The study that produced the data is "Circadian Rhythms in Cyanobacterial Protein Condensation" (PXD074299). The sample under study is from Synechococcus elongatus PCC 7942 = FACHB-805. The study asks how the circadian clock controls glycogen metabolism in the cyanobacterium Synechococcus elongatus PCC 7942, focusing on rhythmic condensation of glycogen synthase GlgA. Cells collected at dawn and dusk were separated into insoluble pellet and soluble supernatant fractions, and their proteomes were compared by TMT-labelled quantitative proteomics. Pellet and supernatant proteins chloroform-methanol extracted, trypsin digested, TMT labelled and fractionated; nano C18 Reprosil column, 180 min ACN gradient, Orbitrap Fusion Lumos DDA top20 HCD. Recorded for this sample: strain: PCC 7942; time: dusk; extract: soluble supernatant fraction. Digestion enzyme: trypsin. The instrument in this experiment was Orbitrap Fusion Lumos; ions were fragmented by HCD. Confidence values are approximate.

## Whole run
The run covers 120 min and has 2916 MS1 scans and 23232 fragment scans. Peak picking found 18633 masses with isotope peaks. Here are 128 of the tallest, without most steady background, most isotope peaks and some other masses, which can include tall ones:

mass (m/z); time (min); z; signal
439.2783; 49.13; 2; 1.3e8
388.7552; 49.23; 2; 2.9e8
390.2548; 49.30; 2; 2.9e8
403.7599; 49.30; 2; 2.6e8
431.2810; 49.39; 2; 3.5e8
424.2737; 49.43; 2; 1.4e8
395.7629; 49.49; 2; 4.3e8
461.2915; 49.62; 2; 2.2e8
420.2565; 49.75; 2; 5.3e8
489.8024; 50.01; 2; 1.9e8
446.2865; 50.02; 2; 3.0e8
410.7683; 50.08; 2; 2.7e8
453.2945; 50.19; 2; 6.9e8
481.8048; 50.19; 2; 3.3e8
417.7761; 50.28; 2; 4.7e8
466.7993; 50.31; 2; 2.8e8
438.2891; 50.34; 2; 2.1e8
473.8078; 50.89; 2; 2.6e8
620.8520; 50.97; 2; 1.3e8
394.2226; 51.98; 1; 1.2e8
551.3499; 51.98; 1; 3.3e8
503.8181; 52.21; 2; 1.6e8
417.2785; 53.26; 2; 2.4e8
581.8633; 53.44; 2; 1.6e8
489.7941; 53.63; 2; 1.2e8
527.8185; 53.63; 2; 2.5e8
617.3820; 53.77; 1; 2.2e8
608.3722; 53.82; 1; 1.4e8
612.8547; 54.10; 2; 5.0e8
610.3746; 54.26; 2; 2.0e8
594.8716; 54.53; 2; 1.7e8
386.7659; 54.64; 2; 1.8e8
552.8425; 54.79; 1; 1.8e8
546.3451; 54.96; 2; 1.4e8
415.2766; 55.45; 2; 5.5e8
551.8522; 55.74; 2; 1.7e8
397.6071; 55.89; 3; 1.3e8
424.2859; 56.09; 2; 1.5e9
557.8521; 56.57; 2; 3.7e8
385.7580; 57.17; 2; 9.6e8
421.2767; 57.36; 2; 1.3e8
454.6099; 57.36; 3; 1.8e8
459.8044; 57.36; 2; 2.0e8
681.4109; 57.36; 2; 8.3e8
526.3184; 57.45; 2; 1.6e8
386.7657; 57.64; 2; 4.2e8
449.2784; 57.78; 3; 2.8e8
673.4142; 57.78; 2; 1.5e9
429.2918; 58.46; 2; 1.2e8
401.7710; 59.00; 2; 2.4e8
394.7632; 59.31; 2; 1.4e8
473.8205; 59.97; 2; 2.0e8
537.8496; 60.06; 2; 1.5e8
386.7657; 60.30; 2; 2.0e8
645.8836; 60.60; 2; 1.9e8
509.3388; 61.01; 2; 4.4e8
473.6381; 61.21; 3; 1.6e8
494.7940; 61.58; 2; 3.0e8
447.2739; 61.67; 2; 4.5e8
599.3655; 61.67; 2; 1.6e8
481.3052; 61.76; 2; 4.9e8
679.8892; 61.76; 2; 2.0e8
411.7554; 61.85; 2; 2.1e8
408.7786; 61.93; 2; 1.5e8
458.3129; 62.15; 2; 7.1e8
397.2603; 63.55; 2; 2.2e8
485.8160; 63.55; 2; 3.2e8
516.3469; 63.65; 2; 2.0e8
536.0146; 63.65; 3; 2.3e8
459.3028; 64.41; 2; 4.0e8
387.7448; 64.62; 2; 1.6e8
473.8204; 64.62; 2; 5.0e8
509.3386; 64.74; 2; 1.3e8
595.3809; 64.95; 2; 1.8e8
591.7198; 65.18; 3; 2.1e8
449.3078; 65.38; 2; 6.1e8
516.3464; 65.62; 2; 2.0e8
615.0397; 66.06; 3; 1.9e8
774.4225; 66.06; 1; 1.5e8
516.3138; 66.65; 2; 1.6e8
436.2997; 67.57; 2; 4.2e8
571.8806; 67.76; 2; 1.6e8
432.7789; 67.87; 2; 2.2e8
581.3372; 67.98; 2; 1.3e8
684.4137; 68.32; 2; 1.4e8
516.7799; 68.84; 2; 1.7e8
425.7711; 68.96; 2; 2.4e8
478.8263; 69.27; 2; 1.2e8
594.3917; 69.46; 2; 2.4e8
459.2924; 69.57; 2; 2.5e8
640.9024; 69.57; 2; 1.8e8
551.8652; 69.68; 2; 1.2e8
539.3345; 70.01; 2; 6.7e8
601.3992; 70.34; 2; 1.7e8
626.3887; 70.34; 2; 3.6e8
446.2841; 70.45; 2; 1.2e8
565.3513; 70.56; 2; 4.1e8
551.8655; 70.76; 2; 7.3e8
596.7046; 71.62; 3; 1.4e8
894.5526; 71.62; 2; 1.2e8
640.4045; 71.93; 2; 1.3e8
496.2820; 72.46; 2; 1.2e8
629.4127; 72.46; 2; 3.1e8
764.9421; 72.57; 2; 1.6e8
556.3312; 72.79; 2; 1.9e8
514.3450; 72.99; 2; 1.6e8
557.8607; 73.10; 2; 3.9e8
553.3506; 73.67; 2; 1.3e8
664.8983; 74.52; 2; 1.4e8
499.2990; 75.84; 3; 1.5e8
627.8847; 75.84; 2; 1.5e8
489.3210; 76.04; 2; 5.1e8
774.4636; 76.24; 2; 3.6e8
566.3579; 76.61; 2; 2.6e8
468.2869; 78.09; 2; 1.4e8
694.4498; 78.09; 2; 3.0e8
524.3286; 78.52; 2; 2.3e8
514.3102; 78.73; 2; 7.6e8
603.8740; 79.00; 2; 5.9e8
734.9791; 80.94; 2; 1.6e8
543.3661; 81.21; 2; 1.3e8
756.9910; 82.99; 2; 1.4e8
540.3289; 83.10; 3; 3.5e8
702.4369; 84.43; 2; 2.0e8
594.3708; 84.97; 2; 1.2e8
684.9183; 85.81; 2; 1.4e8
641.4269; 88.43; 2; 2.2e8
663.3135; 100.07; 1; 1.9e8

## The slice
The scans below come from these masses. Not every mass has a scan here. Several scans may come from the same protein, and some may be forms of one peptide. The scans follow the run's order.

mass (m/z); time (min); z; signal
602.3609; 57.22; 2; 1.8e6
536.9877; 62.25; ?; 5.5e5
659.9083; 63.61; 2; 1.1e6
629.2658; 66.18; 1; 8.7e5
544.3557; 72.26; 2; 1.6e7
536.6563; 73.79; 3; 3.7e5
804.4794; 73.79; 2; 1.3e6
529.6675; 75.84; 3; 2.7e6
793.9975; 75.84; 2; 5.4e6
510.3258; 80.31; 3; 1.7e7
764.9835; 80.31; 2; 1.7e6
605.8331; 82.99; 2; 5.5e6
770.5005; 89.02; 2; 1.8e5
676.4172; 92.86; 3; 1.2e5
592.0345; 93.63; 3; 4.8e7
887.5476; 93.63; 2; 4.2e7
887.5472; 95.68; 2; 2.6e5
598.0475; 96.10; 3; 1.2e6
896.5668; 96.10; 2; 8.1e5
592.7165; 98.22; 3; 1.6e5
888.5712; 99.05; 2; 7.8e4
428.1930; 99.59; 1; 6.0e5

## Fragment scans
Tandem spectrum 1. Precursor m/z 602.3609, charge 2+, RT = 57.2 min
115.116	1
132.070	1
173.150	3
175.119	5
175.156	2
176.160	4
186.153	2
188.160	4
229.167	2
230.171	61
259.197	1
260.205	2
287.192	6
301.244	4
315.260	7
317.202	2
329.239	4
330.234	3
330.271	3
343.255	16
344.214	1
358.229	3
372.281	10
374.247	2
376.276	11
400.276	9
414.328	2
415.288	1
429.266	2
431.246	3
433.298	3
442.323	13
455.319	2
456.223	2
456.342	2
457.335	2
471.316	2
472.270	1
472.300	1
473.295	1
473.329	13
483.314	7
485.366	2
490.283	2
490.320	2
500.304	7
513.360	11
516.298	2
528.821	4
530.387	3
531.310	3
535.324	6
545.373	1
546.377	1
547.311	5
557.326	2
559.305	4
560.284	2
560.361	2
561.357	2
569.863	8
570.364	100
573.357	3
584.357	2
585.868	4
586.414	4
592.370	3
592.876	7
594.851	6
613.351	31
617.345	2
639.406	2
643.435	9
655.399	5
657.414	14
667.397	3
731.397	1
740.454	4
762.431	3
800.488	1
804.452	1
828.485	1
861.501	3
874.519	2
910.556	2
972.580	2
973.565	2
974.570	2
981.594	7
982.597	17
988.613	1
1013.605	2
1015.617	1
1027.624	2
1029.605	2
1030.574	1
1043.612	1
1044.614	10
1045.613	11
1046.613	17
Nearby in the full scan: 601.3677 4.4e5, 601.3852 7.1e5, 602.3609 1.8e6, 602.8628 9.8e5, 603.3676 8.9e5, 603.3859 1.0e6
Ions assigned:
y1 +K(+229.16): 376.276
y2 +P: 473.329
y3 +S: 560.361
y4 +P: 657.414
y5 +M(+15.99): 804.452
b1 +(+229.16)-G: 287.192
b2 +L: 400.276
b3 +M(+15.99): 547.311
b5 +PS: 731.397
y2-H2O: 455.319
y4-H2O: 639.406
y5-CH4SO: 740.454
b3-CH4SO: 483.314
b5-CH4SO: 667.397
a1: 259.197
a2: 372.281
parent-CH4SO++: 570.364
cleaved tag: 230.171
First choice: (+229.16)-GLM(+15.99)PSPK(+229.16) (90%)

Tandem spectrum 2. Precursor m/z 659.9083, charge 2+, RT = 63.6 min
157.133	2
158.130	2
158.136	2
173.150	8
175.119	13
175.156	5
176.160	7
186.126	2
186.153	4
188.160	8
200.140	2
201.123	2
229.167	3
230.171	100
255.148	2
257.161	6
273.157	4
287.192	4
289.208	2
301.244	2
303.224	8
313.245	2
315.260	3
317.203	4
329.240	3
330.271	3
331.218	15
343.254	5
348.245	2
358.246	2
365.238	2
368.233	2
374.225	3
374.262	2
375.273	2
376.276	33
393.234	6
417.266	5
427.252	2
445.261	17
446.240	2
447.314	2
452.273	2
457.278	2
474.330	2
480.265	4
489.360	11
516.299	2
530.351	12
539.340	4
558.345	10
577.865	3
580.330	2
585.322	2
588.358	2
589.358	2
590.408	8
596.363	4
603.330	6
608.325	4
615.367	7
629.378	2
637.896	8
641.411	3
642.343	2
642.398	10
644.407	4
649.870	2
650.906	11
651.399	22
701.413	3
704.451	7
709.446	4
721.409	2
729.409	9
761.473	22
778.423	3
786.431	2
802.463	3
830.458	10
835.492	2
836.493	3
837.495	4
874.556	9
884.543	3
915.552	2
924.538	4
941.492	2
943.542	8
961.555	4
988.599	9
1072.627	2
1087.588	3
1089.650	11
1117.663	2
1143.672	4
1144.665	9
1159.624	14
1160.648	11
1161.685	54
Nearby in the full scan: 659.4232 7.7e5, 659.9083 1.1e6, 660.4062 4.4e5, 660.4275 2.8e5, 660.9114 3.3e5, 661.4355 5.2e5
Ions assigned:
y1 +K(+229.16): 376.276
y2 +L: 489.360
y3 +T: 590.408
y4 +N: 704.451
y5 +G: 761.473
y6 +L: 874.556
y7 +N: 988.599
b1 +(+229.16)-T: 331.218
b2 +N: 445.261
b3 +L: 558.345
b4 +G: 615.367
b5 +N: 729.409
b6 +T: 830.458
b7 +L: 943.542
b2-H2O: 427.252
a1: 303.224
a2: 417.266
a3: 530.351
a5: 701.413
a6: 802.463
a7: 915.552
parent-H2O++: 650.906
parent-NH3++: 651.399
cleaved tag: 230.171
First choice: (+229.16)-TNLGNTLK(+229.16) (99%)

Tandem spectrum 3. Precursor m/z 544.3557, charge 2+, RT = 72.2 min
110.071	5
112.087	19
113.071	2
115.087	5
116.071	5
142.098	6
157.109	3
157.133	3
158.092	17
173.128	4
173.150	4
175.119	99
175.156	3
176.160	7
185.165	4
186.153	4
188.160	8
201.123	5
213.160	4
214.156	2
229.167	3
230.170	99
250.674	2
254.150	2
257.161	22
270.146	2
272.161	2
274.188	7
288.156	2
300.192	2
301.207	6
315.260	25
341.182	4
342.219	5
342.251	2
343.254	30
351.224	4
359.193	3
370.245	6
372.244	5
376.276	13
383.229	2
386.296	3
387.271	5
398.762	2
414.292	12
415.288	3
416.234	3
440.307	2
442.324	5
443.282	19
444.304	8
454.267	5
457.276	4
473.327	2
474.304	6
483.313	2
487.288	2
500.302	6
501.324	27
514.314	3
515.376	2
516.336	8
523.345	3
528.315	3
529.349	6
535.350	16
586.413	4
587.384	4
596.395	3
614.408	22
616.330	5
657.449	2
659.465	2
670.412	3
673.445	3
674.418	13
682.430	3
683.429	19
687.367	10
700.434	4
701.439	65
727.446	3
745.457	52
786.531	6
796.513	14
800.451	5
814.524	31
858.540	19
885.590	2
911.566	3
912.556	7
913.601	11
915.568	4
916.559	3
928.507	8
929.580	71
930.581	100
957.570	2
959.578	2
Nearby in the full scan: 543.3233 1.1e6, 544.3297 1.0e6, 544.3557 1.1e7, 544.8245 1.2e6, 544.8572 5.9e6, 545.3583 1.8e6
Ions assigned:
y1 +R: 175.119
y2 +V: 274.188
y3 +L: 387.271
y4 +S: 474.304
y5 +I: 587.384
y6 +S: 674.418
y7 +A: 745.457
b1 +(+229.16)-I: 343.254
b2 +A: 414.292
b3 +S: 501.324
b4 +I: 614.408
b5 +S: 701.439
b6 +L: 814.524
b7 +V: 913.601
y1-H2O: 157.109
y1-NH3: 158.092
y2-NH3: 257.161
y3-NH3: 370.245
y4-NH3: 457.276
y7-H2O: 727.446
b3-H2O: 483.313
b4-H2O: 596.395
b5-H2O: 683.429
b6-H2O: 796.513
a1: 315.260
a2: 386.296
a3: 473.327
a4: 586.413
a5: 673.445
a6: 786.531
a7: 885.590
parent-H2O++: 535.350
internal SI-CO: 173.128
internal LV-CO: 185.165
internal SI: 201.123
internal LV: 213.160
internal ASI-H2O: 254.150
internal SIS-H2O: 270.146
internal ASI: 272.161
internal SIS: 288.156
internal SLV: 300.192
internal ASIS: 359.193
R-NH3 immonium: 112.087
cleaved tag: 230.170
b2 13C: 415.288
First choice: (+229.16)-IASISLVR (99%)

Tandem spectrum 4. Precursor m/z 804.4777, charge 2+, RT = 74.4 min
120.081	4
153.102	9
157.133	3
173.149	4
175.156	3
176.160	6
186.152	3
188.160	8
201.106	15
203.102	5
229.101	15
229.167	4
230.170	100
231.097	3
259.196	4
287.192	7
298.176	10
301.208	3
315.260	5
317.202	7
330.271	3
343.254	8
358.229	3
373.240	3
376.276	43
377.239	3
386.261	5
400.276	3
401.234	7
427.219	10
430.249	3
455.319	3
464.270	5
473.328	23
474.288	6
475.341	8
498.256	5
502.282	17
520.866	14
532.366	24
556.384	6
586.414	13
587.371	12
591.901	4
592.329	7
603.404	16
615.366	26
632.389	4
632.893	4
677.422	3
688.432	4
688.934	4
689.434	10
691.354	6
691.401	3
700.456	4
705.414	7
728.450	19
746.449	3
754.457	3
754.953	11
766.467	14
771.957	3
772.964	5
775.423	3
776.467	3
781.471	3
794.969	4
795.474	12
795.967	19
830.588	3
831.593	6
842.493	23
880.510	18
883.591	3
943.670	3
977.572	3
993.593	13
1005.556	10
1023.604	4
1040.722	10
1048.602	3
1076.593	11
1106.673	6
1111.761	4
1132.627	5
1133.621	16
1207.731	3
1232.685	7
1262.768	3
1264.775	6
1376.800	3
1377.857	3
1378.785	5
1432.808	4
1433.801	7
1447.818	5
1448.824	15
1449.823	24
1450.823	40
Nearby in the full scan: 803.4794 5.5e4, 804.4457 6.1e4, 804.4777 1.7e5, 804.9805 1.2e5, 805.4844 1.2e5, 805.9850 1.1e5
Ions assigned:
y1 +K(+229.16): 376.276
y2 +V: 475.341
y3 +G: 532.366
y4 +A: 603.404
y5 +Y: 766.467
y6 +N: 880.510
y7 +L: 993.593
y8 +L: 1106.673
y9 +T: 1207.731
b1 +(+229.16)-G: 287.192
b2 +N: 401.234
b3 +T: 502.282
b4 +L: 615.366
b5 +L: 728.450
b6 +N: 842.493
b7 +Y: 1005.556
b8 +A: 1076.593
b9 +G: 1133.621
b10 +V: 1232.685
a1: 259.196
a2: 373.240
a3: 474.288
a4: 587.371
a5: 700.456
a7: 977.572
a8: 1048.602
parent-H2O++: 795.474
parent-NH3++: 795.967
cleaved tag: 230.170
First choice: (+229.16)-GNTLLNYAGVK(+229.16) (99%)

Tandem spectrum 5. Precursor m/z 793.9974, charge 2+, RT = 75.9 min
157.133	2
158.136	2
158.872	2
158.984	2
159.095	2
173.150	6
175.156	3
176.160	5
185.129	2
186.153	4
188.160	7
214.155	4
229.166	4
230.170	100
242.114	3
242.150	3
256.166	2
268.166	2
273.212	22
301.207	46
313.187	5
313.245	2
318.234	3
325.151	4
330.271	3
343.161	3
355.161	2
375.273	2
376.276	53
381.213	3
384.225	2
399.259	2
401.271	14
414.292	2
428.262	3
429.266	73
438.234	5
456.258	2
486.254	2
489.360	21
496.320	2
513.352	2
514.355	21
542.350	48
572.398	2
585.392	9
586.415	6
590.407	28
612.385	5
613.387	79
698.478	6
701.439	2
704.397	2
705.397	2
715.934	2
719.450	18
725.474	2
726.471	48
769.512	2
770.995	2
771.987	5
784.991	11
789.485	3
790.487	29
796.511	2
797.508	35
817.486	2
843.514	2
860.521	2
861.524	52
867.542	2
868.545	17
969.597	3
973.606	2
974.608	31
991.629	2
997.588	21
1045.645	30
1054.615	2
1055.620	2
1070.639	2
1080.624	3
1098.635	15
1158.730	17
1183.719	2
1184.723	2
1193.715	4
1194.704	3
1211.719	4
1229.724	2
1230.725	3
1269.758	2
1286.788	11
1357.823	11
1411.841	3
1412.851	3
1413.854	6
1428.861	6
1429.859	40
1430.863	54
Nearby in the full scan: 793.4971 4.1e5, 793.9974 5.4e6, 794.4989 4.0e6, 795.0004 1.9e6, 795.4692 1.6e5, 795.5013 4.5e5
Ions assigned:
y1 +K(+229.16): 376.276
y2 +L: 489.360
y3 +T: 590.407
y4 +E: 719.450
y5 +A: 790.487
y6 +A: 861.524
y7 +I: 974.608
y8 +A: 1045.645
y9 +L: 1158.730
y10 +Q: 1286.788
b1 +(+229.16)-A: 301.207
b2 +Q: 429.266
b3 +L: 542.350
b4 +A: 613.387
b5 +I: 726.471
b6 +A: 797.508
b7 +A: 868.545
b8 +E: 997.588
b9 +T: 1098.635
b10 +L: 1211.719
y3-H2O: 572.398
y4-H2O: 701.439
y6-H2O: 843.514
y10-NH3: 1269.758
b9-H2O: 1080.624
b10-H2O: 1193.715
b10-NH3: 1194.704
a1: 273.212
a2: 401.271
a3: 514.355
a4: 585.392
a5: 698.478
a6: 769.512
a8: 969.597
a9: 1070.639
a10: 1183.719
parent-H2O++: 784.991
internal LA-CO: 157.133
internal LA: 185.129
internal QL-CO: 214.155
internal QL: 242.150
internal AIA: 256.166
internal QLA: 313.187
cleaved tag: 230.170
a10 13C: 1184.723
First choice: (+229.16)-AQLAIAAETLK(+229.16) (99%)

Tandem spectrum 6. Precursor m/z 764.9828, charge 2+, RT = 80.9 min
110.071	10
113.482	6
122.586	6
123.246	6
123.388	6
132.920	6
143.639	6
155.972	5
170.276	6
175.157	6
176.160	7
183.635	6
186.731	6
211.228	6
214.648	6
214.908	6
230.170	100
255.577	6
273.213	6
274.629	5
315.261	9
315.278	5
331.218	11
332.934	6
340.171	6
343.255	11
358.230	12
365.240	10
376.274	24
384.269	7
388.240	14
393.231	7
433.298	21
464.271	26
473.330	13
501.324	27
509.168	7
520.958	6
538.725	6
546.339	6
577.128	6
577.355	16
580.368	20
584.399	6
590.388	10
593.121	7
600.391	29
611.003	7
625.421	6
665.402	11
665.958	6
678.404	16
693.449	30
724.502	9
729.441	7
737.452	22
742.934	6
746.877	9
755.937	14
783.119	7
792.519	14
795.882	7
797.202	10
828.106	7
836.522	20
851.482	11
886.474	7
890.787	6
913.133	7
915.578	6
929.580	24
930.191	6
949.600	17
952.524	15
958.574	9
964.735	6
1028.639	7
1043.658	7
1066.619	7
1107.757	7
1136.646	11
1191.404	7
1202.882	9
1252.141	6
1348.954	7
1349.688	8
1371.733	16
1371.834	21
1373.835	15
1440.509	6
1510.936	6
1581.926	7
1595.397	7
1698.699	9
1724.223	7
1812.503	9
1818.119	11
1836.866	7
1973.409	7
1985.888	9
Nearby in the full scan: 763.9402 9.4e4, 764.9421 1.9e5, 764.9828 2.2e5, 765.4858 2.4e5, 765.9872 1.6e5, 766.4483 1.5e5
Ions assigned:
y1 +K(+229.16): 376.274
y2 +G: 433.298
y3 +F: 580.368
y4 +L: 693.449
y5 +V: 792.519
y6 +H: 929.580
y7 +V: 1028.639
b1 +(+229.16)-T: 331.218
b2 +G: 388.240
b3 +I: 501.324
b4 +V: 600.391
b5 +H: 737.452
b6 +V: 836.522
b7 +L: 949.600
b9++ +FG: 577.355
a3: 473.330
H immonium: 110.071
cleaved tag: 230.170
First choice: (+229.16)-TGIVHVLFGK(+229.16) (99%)

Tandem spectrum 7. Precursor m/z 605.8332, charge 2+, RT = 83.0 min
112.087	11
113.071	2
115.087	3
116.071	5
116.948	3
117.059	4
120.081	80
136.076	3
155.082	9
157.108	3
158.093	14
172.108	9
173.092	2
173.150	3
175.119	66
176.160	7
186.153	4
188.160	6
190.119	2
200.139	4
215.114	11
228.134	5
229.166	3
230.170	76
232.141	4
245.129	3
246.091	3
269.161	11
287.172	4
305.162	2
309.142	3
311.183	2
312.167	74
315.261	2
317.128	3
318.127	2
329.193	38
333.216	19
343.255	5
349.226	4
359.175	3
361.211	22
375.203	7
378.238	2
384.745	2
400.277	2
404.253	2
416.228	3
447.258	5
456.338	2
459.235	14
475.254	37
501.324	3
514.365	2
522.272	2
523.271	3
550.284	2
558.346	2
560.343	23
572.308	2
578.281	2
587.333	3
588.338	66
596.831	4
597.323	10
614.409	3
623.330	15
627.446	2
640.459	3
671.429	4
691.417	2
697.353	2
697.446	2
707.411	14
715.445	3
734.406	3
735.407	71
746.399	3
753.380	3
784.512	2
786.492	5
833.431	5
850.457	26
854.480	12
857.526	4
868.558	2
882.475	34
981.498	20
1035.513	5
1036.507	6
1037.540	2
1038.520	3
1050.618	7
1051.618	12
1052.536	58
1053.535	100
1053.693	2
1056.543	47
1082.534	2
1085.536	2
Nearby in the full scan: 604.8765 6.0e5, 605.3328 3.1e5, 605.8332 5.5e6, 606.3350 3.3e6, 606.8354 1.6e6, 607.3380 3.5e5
Ions assigned:
y1 +R: 175.119
y2 +G: 232.141
y3 +P: 329.193
y5 +FF: 623.330
y5++: 312.167
y7 +NL: 850.457
b1 +(+229.16)-M: 361.211
b2 +N: 475.254
b3 +L: 588.338
b4 +F: 735.407
b5 +F: 882.475
y1-H2O: 157.108
y1-NH3: 158.093
y2-NH3: 215.114
y3-H2O: 311.183
y4-NH3: 459.235
y7-NH3: 833.431
a1: 333.216
a2: 447.258
a3: 560.343
a4: 707.411
a5: 854.480
parent-H2O++: 596.831
parent-NH3++: 597.323
internal PG: 155.082
internal NL-CO: 200.139
internal NL: 228.134
internal FP: 245.129
internal NLF: 375.203
internal NLFF: 522.272
R-NH3 immonium: 112.087
F immonium: 120.081
cleaved tag: 230.170
First choice: (+229.16)-MNLFFPGR (99%)

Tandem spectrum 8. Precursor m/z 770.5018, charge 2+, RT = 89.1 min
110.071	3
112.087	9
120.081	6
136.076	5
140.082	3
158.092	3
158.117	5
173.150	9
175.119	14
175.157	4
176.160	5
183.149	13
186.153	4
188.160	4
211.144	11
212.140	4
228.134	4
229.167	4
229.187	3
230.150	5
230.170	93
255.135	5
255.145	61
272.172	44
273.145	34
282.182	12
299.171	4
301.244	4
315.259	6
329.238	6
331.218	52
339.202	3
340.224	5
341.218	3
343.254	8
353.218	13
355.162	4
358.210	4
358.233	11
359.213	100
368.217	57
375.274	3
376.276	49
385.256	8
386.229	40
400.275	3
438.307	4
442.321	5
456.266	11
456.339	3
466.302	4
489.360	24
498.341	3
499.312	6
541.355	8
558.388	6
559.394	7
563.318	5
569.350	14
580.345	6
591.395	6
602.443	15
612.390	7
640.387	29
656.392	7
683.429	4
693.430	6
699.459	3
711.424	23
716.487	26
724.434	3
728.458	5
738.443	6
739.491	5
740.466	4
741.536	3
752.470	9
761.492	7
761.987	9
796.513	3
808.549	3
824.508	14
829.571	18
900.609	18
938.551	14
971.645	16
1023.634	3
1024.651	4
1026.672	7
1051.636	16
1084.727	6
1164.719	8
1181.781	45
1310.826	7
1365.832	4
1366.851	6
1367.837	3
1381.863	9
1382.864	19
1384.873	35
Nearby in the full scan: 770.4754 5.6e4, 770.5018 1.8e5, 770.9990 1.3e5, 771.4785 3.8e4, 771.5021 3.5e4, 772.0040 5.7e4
Ions assigned:
y1 +K(+229.16): 376.276
y2 +L: 489.360
y3 +L: 602.443
y4 +N: 716.487
y5 +L: 829.571
y6 +A: 900.609
y7 +A: 971.645
y8 +L: 1084.727
y9 +P: 1181.781
y9++: 591.395
b1 +(+229.16)-E: 359.213
b2 +P: 456.266
b3 +L: 569.350
b4 +A: 640.387
b5 +A: 711.424
b6 +L: 824.508
b7 +N: 938.551
b8 +L: 1051.636
b9 +L: 1164.719
y4-NH3: 699.459
a1: 331.218
a3: 541.355
a4: 612.390
a5: 683.429
a6: 796.513
a8: 1023.634
parent-H2O++: 761.492
parent-NH3++: 761.987
internal PL-CO: 183.149
internal PL: 211.144
internal LN: 228.134
internal PLA: 282.182
internal ALN: 299.171
internal LNL: 341.218
internal PLAA: 353.218
internal PLAAL: 466.302
internal PLAALN: 580.345
cleaved tag: 230.170
a8 13C: 1024.651
First choice: (+229.16)-EPLAALNLLK(+229.16) (90%)

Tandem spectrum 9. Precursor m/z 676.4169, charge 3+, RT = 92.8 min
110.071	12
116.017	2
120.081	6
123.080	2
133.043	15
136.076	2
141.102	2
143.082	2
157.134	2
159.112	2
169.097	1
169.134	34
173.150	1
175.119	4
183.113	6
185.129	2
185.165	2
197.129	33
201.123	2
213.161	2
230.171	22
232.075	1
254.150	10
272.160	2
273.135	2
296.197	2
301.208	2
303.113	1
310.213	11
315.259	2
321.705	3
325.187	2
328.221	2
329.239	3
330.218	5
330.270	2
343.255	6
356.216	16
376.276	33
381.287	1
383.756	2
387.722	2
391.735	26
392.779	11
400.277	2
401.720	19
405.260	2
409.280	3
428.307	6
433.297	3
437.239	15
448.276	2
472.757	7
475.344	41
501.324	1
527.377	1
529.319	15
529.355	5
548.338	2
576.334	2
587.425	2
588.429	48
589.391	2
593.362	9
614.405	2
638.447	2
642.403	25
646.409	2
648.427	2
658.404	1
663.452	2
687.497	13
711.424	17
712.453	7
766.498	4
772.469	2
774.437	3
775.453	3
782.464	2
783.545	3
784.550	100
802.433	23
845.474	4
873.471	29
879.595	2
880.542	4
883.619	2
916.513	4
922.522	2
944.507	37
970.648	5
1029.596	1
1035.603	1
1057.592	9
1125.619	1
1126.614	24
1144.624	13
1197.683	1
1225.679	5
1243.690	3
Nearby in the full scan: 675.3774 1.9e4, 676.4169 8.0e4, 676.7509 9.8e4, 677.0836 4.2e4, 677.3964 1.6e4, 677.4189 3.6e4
Ions assigned:
y1 +K(+229.16): 376.276
y2 +V: 475.344
y3 +I: 588.429
y4 +V: 687.497
y5 +P: 784.550
y5++: 392.779
y6 +V: 883.619
y7 +S: 970.648
b1 +(+229.16)-I: 343.255
b2 +G: 400.277
b3 +E: 529.319
b4 +L: 642.403
b5 +C(+57.02): 802.433
b6 +A: 873.471
b7 +A: 944.507
b8 +L: 1057.592
b9 +S: 1144.624
b10 +V: 1243.690
b9-H2O: 1126.614
b10-H2O: 1225.679
a1: 315.259
a3: 501.324
a4: 614.405
a5: 774.437
a6: 845.474
a7: 916.513
a8: 1029.596
internal AA: 143.082
internal AL-CO: 157.134
internal VP-CO: 169.134
internal LS-H2O: 183.113
internal AL: 185.129
internal VI-CO: 185.165
internal VP: 197.129
internal LS: 201.123
internal VI: 213.161
internal C(+57.02)A: 232.075
internal ALS-H2O: 254.150
internal ALS: 272.160
internal VPV: 296.197
internal C(+57.02)AA: 303.113
internal PVI: 310.213
internal VPVI: 409.280
C(cam) immonium: 133.043
cleaved tag: 230.171
a5 13C: 775.453
First choice: (+229.16)-IGELC(+57.02)AALSVPVIVK(+229.16) (99%)

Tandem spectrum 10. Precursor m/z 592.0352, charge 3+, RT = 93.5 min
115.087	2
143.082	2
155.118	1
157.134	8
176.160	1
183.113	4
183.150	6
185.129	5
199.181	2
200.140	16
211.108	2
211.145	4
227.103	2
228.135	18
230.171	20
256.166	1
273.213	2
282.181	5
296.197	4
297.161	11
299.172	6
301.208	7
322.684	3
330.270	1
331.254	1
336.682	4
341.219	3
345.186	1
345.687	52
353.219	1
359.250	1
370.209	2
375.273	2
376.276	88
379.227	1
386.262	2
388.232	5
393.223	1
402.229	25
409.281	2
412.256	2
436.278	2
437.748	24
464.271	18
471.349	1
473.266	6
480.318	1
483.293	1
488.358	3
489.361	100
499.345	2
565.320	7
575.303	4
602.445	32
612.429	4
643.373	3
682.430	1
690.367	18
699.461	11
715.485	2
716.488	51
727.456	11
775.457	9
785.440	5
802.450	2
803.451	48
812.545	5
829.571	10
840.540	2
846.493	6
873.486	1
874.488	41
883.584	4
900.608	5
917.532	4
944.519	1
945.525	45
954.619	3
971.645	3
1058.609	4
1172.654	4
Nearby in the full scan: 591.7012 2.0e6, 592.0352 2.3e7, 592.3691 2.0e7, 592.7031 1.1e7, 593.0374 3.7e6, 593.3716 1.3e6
Compared with scan 8, this peptide measures about 234.09 Da heavier. Recurring here: that scan's y1, y2, y3, y4, y5, y6 and y7. Moved by the same mass: scan 8's b2 to 690.367 (b4 here), b3 to 803.451 (b5 here), b4 to 874.488 (b6 here), b5 to 945.525 (b7 here), b6 to 1058.609 (b8 here).
Ions assigned:
y1 +K(+229.16): 376.276
y2 +L: 489.361
y3 +L: 602.445
y4 +N: 716.488
y5 +L: 829.571
y6 +A: 900.608
y7 +A: 971.645
b1 +(+229.16)-A: 301.208
b2 +Y: 464.271
b4 +EP: 690.367
b5 +L: 803.451
b6 +A: 874.488
b7 +A: 945.525
b8 +L: 1058.609
b9 +N: 1172.654
y1-NH3: 359.250
y2-H2O: 471.349
y4-NH3: 699.461
y5-NH3: 812.545
y6-NH3: 883.584
y7-NH3: 954.619
b3-H2O: 575.303
b5-H2O: 785.440
a1: 273.213
a2: 436.278
a3: 565.320
a5: 775.457
a6: 846.493
a7: 917.532
internal AA-CO: 115.087
internal AA: 143.082
internal LA-CO: 157.134
internal PL-CO: 183.150
internal LA: 185.129
internal LN-CO: 200.140
internal PL: 211.145
internal EP: 227.103
internal LN: 228.135
internal LAA: 256.166
internal PLA: 282.181
internal ALN: 299.172
internal LNL: 341.219
internal PLAA: 353.219
internal AALN: 370.209
internal ALNL: 412.256
cleaved tag: 230.171
First choice: (+229.16)-AYEPLAALNLLK(+229.16) (99%)

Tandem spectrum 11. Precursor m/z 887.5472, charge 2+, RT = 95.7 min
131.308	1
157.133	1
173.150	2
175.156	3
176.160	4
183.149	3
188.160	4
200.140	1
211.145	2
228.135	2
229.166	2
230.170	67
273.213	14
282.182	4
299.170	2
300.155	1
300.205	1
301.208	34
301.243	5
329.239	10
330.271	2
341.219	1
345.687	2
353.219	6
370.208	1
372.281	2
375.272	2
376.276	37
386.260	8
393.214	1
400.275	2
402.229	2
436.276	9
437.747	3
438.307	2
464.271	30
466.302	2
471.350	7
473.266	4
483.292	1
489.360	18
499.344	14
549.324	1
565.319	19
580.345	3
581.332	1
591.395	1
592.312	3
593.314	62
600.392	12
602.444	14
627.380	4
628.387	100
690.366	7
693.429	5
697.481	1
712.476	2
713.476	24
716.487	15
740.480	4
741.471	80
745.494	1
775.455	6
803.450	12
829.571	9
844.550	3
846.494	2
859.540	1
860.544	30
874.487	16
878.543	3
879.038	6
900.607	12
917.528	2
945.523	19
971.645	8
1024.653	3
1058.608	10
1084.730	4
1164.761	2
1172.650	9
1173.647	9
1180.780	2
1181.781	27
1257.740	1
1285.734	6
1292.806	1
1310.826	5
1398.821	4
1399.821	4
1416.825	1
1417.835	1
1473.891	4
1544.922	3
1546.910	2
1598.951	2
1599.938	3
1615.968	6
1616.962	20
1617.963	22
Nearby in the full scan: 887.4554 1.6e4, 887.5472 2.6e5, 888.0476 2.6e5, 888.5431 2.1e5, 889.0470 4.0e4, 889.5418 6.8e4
Same neutral mass as scan 10, in a different charge state, but 2 min later. Shared peaks include scan 10's b9, y1, y2, y3, y4, y5, y6 and y7.
Ions assigned:
y1 +K(+229.16): 376.276
y2 +L: 489.360
y3 +L: 602.444
y4 +N: 716.487
y5 +L: 829.571
y6 +A: 900.607
y7 +A: 971.645
y8 +L: 1084.730
y9 +P: 1181.781
y9++: 591.395
y10 +E: 1310.826
y11 +Y: 1473.891
b1 +(+229.16)-A: 301.208
b2 +Y: 464.271
b3 +E: 593.314
b4 +P: 690.366
b5 +L: 803.450
b6 +A: 874.487
b7 +A: 945.523
b8 +L: 1058.608
b9 +N: 1172.650
b10 +L: 1285.734
b11 +L: 1398.821
y2-H2O: 471.350
y9-NH3: 1164.761
y10-H2O: 1292.806
a1: 273.213
a2: 436.276
a3: 565.319
a5: 775.455
a6: 846.494
a7: 917.528
a10: 1257.740
parent-H2O++: 878.543
parent-NH3++: 879.038
internal PL-CO: 183.149
internal LN-CO: 200.140
internal PL: 211.145
internal LN: 228.135
internal PLA: 282.182
internal ALN: 299.170
internal LNL: 341.219
internal PLAA: 353.219
internal AALN: 370.208
internal PLAAL: 466.302
internal PLAALN: 580.345
cleaved tag: 230.170
b9 13C: 1173.647
b11 13C: 1399.821
First choice: (+229.16)-AYEPLAALNLLK(+229.16) (99%)

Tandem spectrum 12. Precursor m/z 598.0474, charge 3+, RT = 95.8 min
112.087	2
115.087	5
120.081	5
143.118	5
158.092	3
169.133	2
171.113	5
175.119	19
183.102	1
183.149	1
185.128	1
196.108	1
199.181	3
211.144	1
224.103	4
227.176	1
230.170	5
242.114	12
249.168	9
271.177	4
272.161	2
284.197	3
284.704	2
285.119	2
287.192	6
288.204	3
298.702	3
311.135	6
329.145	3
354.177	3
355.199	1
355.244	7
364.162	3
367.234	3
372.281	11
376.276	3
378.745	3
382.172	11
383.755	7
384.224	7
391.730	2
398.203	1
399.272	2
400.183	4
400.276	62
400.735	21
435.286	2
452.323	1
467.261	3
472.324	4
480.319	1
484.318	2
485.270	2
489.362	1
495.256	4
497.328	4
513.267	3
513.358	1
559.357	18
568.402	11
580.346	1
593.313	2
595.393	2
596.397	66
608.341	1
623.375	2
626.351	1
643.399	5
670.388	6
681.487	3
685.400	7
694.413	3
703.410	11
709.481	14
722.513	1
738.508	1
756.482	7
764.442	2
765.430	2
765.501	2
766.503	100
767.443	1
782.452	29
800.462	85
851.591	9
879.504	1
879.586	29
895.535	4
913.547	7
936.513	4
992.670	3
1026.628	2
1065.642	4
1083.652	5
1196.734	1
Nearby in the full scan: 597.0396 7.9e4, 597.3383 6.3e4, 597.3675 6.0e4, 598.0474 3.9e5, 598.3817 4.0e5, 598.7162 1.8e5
Ions assigned:
y1 +R: 175.119
y2 +L: 288.204
y4 +AL: 472.324
y5 +S: 559.357
y7 +P(+15.99)Q: 800.462
y7++: 400.735
y8 +L: 913.547
y9 +L: 1026.628
y10 +G: 1083.652
y11 +L: 1196.734
b1 +(+229.16)-G: 287.192
b2 +I: 400.276
b3 +P: 497.328
b4 +V: 596.397
b5 +L: 709.481
b6 +G: 766.503
b7 +L: 879.586
b8 +L: 992.670
y1-NH3: 158.092
y2-NH3: 271.177
y6-NH3: 670.388
y7-H2O: 782.452
y7-H2O++: 391.730
y8-H2O: 895.535
y10-H2O: 1065.642
a2: 372.281
a4: 568.402
a5: 681.487
a6: 738.508
a7: 851.591
internal LG-CO: 143.118
internal LG: 171.113
internal IP-CO: 183.149
internal AL: 185.128
internal LL-CO: 199.181
internal IP: 211.144
internal LL: 227.176
internal P(+15.99)Q: 242.114
internal SAL: 272.161
internal LGL: 284.197
internal P(+15.99)QS-H2O: 311.135
internal P(+15.99)QS: 329.145
internal LP(+15.99)Q: 355.199
internal PVLG: 367.234
internal P(+15.99)QSA: 400.183
internal PVLGL: 480.319
internal P(+15.99)QSAL: 513.267
internal P(+15.99)QSALL: 626.351
R-NH3 immonium: 112.087
cleaved tag: 230.170
First choice: (+229.16)-GIPVLGLLP(+15.99)QSALLR (60%)

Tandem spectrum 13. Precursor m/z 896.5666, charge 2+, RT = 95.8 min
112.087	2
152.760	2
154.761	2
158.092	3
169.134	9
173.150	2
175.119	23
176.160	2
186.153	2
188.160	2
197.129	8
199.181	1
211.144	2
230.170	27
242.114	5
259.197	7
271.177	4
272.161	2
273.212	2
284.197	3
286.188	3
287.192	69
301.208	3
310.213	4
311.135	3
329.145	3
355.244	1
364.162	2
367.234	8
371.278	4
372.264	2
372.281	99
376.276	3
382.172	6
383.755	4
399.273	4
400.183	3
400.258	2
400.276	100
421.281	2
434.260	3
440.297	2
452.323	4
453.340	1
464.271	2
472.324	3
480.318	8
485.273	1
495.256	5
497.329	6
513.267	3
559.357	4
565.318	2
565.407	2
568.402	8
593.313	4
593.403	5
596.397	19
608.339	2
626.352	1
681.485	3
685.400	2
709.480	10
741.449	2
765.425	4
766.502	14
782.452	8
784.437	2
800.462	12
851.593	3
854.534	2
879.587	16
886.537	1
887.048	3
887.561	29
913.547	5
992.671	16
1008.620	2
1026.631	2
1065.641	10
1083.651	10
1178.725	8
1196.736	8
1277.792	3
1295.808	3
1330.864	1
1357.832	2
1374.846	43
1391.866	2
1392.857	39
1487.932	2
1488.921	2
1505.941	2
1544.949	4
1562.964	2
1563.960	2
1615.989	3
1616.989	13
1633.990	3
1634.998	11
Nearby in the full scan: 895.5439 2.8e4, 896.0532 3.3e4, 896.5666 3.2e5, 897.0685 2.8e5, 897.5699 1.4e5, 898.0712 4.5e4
Ions assigned:
y1 +R: 175.119
y4 +ALL: 472.324
y5 +S: 559.357
y7 +P(+15.99)Q: 800.462
y8 +L: 913.547
y9 +L: 1026.631
y10 +G: 1083.651
y11 +L: 1196.736
y12 +V: 1295.808
y13 +P: 1392.857
y14 +I: 1505.941
b1 +(+229.16)-G: 287.192
b2 +I: 400.276
b3 +P: 497.329
b4 +V: 596.397
b5 +L: 709.480
b6 +G: 766.502
b7 +L: 879.587
b8 +L: 992.671
y1-NH3: 158.092
y2-NH3: 271.177
y7-H2O: 782.452
y9-H2O: 1008.620
y10-H2O: 1065.641
y11-H2O: 1178.725
y12-H2O: 1277.792
y14-NH3: 1488.921
a1: 259.197
a2: 372.281
a4: 568.402
a5: 681.485
a7: 851.593
parent-H2O++: 887.561
internal PV-CO: 169.134
internal PV: 197.129
internal IP: 211.144
internal P(+15.99)Q: 242.114
internal SAL: 272.161
internal LGL: 284.197
internal IPV: 310.213
internal P(+15.99)QS-H2O: 311.135
internal P(+15.99)QS: 329.145
internal PVLG: 367.234
internal P(+15.99)QSA: 400.183
internal PVLGL: 480.318
internal P(+15.99)QSAL: 513.267
internal PVLGLL: 593.403
internal P(+15.99)QSALL: 626.352
R-NH3 immonium: 112.087
cleaved tag: 230.170
First choice: (+229.16)-GIPVLGLLP(+15.99)QSALLR (70%)

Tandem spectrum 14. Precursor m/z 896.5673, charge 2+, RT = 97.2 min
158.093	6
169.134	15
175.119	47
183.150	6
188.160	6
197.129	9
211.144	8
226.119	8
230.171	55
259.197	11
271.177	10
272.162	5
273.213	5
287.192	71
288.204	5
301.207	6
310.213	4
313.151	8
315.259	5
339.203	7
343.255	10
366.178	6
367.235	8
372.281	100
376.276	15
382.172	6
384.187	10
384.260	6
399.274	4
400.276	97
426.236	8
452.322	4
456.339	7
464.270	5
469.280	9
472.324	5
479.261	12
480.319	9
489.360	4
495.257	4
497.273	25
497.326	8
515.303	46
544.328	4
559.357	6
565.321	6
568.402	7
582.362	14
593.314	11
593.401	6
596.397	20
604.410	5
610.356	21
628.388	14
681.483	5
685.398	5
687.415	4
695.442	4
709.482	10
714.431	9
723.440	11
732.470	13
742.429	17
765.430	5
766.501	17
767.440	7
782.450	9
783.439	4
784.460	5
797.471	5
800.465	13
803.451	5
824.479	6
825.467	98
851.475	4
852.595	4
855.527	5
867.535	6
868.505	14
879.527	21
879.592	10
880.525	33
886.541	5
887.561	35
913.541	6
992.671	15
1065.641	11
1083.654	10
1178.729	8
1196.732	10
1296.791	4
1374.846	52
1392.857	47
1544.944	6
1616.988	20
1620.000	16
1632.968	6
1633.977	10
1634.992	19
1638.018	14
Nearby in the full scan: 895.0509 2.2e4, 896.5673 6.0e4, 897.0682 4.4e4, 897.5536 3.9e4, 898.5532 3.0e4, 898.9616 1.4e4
Ions assigned:
y1 +R: 175.119
y2 +L: 288.204
y4 +AL: 472.324
y5 +S: 559.357
y6 +Q: 687.415
y7 +P(+15.99): 800.465
y8 +L: 913.541
y10 +GL: 1083.654
y11 +L: 1196.732
y13 +PV: 1392.857
b1 +(+229.16)-G: 287.192
b2 +I: 400.276
b3 +P: 497.326
b4 +V: 596.397
b5 +L: 709.482
b6 +G: 766.501
b7 +L: 879.592
b8 +L: 992.671
y1-NH3: 158.093
y2-NH3: 271.177
y3-NH3: 384.260
y7-H2O: 782.450
y7-NH3: 783.439
y10-H2O: 1065.641
y11-H2O: 1178.729
a1: 259.197
a2: 372.281
a4: 568.402
a5: 681.483
parent-H2O++: 887.561
internal PV-CO: 169.134
internal IP-CO: 183.150
internal PV: 197.129
internal IP: 211.144
internal SAL: 272.162
internal IPV: 310.213
internal PVLG: 367.235
internal PVLGL: 480.319
internal PVLGLL: 593.401
cleaved tag: 230.171
First choice: (+229.16)-GIPVLGLLP(+15.99)QSALLR (90%)

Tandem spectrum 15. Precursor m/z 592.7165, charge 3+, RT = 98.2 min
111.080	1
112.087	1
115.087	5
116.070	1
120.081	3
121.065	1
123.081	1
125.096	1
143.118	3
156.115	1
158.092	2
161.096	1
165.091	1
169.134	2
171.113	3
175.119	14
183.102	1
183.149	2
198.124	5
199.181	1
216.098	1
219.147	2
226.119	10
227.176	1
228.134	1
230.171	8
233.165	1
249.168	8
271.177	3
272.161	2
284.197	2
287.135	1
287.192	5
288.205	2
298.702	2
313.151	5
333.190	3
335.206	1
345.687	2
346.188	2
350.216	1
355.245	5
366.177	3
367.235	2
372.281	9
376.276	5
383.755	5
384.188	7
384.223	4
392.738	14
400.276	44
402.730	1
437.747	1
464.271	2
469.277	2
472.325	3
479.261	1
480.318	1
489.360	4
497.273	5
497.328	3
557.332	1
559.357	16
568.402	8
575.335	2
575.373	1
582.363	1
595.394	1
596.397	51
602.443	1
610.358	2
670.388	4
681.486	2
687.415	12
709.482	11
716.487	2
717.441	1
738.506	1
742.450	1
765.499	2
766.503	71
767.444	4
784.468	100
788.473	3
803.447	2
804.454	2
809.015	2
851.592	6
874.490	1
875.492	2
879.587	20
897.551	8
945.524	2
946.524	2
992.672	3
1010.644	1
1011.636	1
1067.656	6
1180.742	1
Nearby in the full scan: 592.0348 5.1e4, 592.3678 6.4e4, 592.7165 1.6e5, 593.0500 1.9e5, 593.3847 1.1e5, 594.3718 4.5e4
Compared with scan 14, this peptide measures about 15.99 Da lighter. Shared peaks include that scan's b6, b7, b8, y1, y2, y4, y5 and y6. Moved by the same mass: that scan's y7 to 784.468, y8 to 897.551, y10 to 1067.656, y11 to 1180.742.
Ions assigned:
y1 +R: 175.119
y2 +L: 288.205
y4 +AL: 472.325
y5 +S: 559.357
y6 +Q: 687.415
y7 +P: 784.468
y7++: 392.738
y8 +L: 897.551
y9 +L: 1010.644
y10 +G: 1067.656
y11 +L: 1180.742
b1 +(+229.16)-G: 287.192
b2 +I: 400.276
b3 +P: 497.328
b4 +V: 596.397
b5 +L: 709.482
b6 +G: 766.503
b7 +L: 879.587
b8 +L: 992.672
y1-NH3: 158.092
y2-NH3: 271.177
y6-NH3: 670.388
y6-H2O++: 335.206
y7-NH3: 767.444
y7-NH3++: 384.223
y11-NH3++: 582.363
a2: 372.281
a4: 568.402
a5: 681.486
a6: 738.506
a7: 851.592
internal LG-CO: 143.118
internal LG: 171.113
internal PQ-CO: 198.124
internal LL-CO: 199.181
internal QS: 216.098
internal PQ: 226.119
internal LL: 227.176
internal SAL: 272.161
internal LGL: 284.197
internal QSA: 287.135
internal PQS: 313.151
internal PVLG: 367.235
internal PQSA: 384.188
internal PVLGL: 480.318
internal PQSAL: 497.273
internal PQSALL: 610.358
R-NH3 immonium: 112.087
cleaved tag: 230.171
y9 13C: 1011.636
First choice: (+229.16)-GIPVLGLLPQSALLR (99%)

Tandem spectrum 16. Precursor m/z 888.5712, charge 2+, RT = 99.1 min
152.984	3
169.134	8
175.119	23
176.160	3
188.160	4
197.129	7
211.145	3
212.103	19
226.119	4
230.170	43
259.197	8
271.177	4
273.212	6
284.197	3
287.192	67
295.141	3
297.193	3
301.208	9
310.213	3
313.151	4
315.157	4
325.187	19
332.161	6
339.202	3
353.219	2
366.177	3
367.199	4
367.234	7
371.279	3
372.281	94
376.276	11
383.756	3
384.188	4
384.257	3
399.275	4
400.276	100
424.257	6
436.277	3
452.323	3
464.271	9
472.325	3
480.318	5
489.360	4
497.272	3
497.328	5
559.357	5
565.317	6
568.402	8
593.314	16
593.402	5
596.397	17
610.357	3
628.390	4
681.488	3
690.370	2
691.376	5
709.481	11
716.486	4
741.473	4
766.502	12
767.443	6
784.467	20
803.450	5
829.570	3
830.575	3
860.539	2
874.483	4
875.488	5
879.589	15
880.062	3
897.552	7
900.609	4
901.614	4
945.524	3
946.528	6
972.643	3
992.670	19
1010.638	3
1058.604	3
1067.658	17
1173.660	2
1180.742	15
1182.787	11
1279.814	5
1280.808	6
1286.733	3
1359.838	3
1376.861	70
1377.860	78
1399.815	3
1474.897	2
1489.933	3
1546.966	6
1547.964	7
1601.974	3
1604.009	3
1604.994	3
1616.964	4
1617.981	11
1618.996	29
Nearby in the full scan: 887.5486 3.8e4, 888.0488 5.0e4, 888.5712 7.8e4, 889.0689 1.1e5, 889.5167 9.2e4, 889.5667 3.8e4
The same neutral mass as scan 15, in a different charge state. The peaks in common include scan 15's y1, y4, y5, y7, y8, y9, y10 and y11.
Ions assigned:
y1 +R: 175.119
y4 +ALL: 472.325
y5 +S: 559.357
y7 +PQ: 784.467
y8 +L: 897.552
y9 +L: 1010.638
y10 +G: 1067.658
y11 +L: 1180.742
y12 +V: 1279.814
y13 +P: 1376.861
b1 +(+229.16)-G: 287.192
b2 +I: 400.276
b3 +P: 497.328
b4 +V: 596.397
b5 +L: 709.481
b6 +G: 766.502
b7 +L: 879.589
b8 +L: 992.670
y2-NH3: 271.177
y3-NH3: 384.257
y7-NH3: 767.443
y13-NH3: 1359.838
a1: 259.197
a2: 372.281
a4: 568.402
a5: 681.488
parent-NH3++: 880.062
internal PV-CO: 169.134
internal PV: 197.129
internal IP: 211.145
internal PQ: 226.119
internal LGL: 284.197
internal PQS-H2O: 295.141
internal IPV: 310.213
internal PQS: 313.151
internal LPQ: 339.202
internal PVLG: 367.234
internal PQSA: 384.188
internal PVLGL: 480.318
internal PQSAL: 497.272
internal PVLGLL: 593.402
internal PQSALL: 610.357
cleaved tag: 230.170
y12 13C: 1280.808
y13 13C: 1377.860
First choice: (+229.16)-GIPVLGLLPQSALLR (99%)
Probably co-isolated: (+229.16)-AYEPLAALNLLK(+229.16)/2 at m/z 887.55, with y1 376.276, b2 464.271, y2 489.360, b3 593.314, b4 690.370, y4 716.486, b5 803.450, y5 829.570, b6 874.483, y6 900.609, b7 945.524, b8 1058.604

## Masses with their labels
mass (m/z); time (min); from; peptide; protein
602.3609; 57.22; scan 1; (+229.16)-GLM(+15.99)PSPK(+229.16); rplA
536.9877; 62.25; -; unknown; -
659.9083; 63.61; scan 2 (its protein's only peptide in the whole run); (+229.16)-TNLGNTLK(+229.16); Dihydrolipoyl dehydrogenase (Q31NZ1) (rests on one peptide)
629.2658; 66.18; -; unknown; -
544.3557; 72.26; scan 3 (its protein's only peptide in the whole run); (+229.16)-IASISLVR; Cell division protein Ftn2 (Q93AK0) (rests on one peptide)
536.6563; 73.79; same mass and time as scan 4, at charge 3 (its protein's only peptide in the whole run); (+229.16)-GNTLLNYAGVK(+229.16); C-3 methyl transferase (Q31S80) (rests on one peptide)
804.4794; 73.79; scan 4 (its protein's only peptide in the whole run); (+229.16)-GNTLLNYAGVK(+229.16); C-3 methyl transferase (Q31S80) (rests on one peptide)
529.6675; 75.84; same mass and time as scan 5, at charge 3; (+229.16)-AQLAIAAETLK(+229.16); mtnA
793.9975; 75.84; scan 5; (+229.16)-AQLAIAAETLK(+229.16); mtnA
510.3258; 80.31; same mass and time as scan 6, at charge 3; (+229.16)-TGIVHVLFGK(+229.16); rplA
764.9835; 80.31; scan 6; (+229.16)-TGIVHVLFGK(+229.16); rplA
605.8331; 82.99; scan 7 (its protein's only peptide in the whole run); (+229.16)-MNLFFPGR; Uncharacterized protein (Q8GAA4) (rests on one peptide)
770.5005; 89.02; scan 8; (+229.16)-EPLAALNLLK(+229.16); rplA
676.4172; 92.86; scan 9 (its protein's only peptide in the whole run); (+229.16)-IGELC(+57.02)AALSVPVIVK(+229.16); fni (rests on one peptide)
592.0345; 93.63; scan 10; (+229.16)-AYEPLAALNLLK(+229.16); rplA
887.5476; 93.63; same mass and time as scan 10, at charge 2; (+229.16)-AYEPLAALNLLK(+229.16); rplA
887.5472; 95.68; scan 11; (+229.16)-AYEPLAALNLLK(+229.16); rplA
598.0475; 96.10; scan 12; (+229.16)-GIPVLGLLP(+15.99)QSALLR (uncertain); DRTGG domain-containing protein (Q31PX6), if the peptide is right
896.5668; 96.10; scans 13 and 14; (+229.16)-GIPVLGLLP(+15.99)QSALLR; DRTGG domain-containing protein (Q31PX6)
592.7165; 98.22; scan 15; (+229.16)-GIPVLGLLPQSALLR; DRTGG domain-containing protein (Q31PX6)
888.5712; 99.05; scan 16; (+229.16)-GIPVLGLLPQSALLR; DRTGG domain-containing protein (Q31PX6)
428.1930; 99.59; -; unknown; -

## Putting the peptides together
- Scans 1, 6, 8, 10 and 11: 4 peptides of Large ribosomal subunit protein uL1 (rplA, Q31QK4). These scans cover residues 20-31, 135-141 and 168-177 of its 237 residues.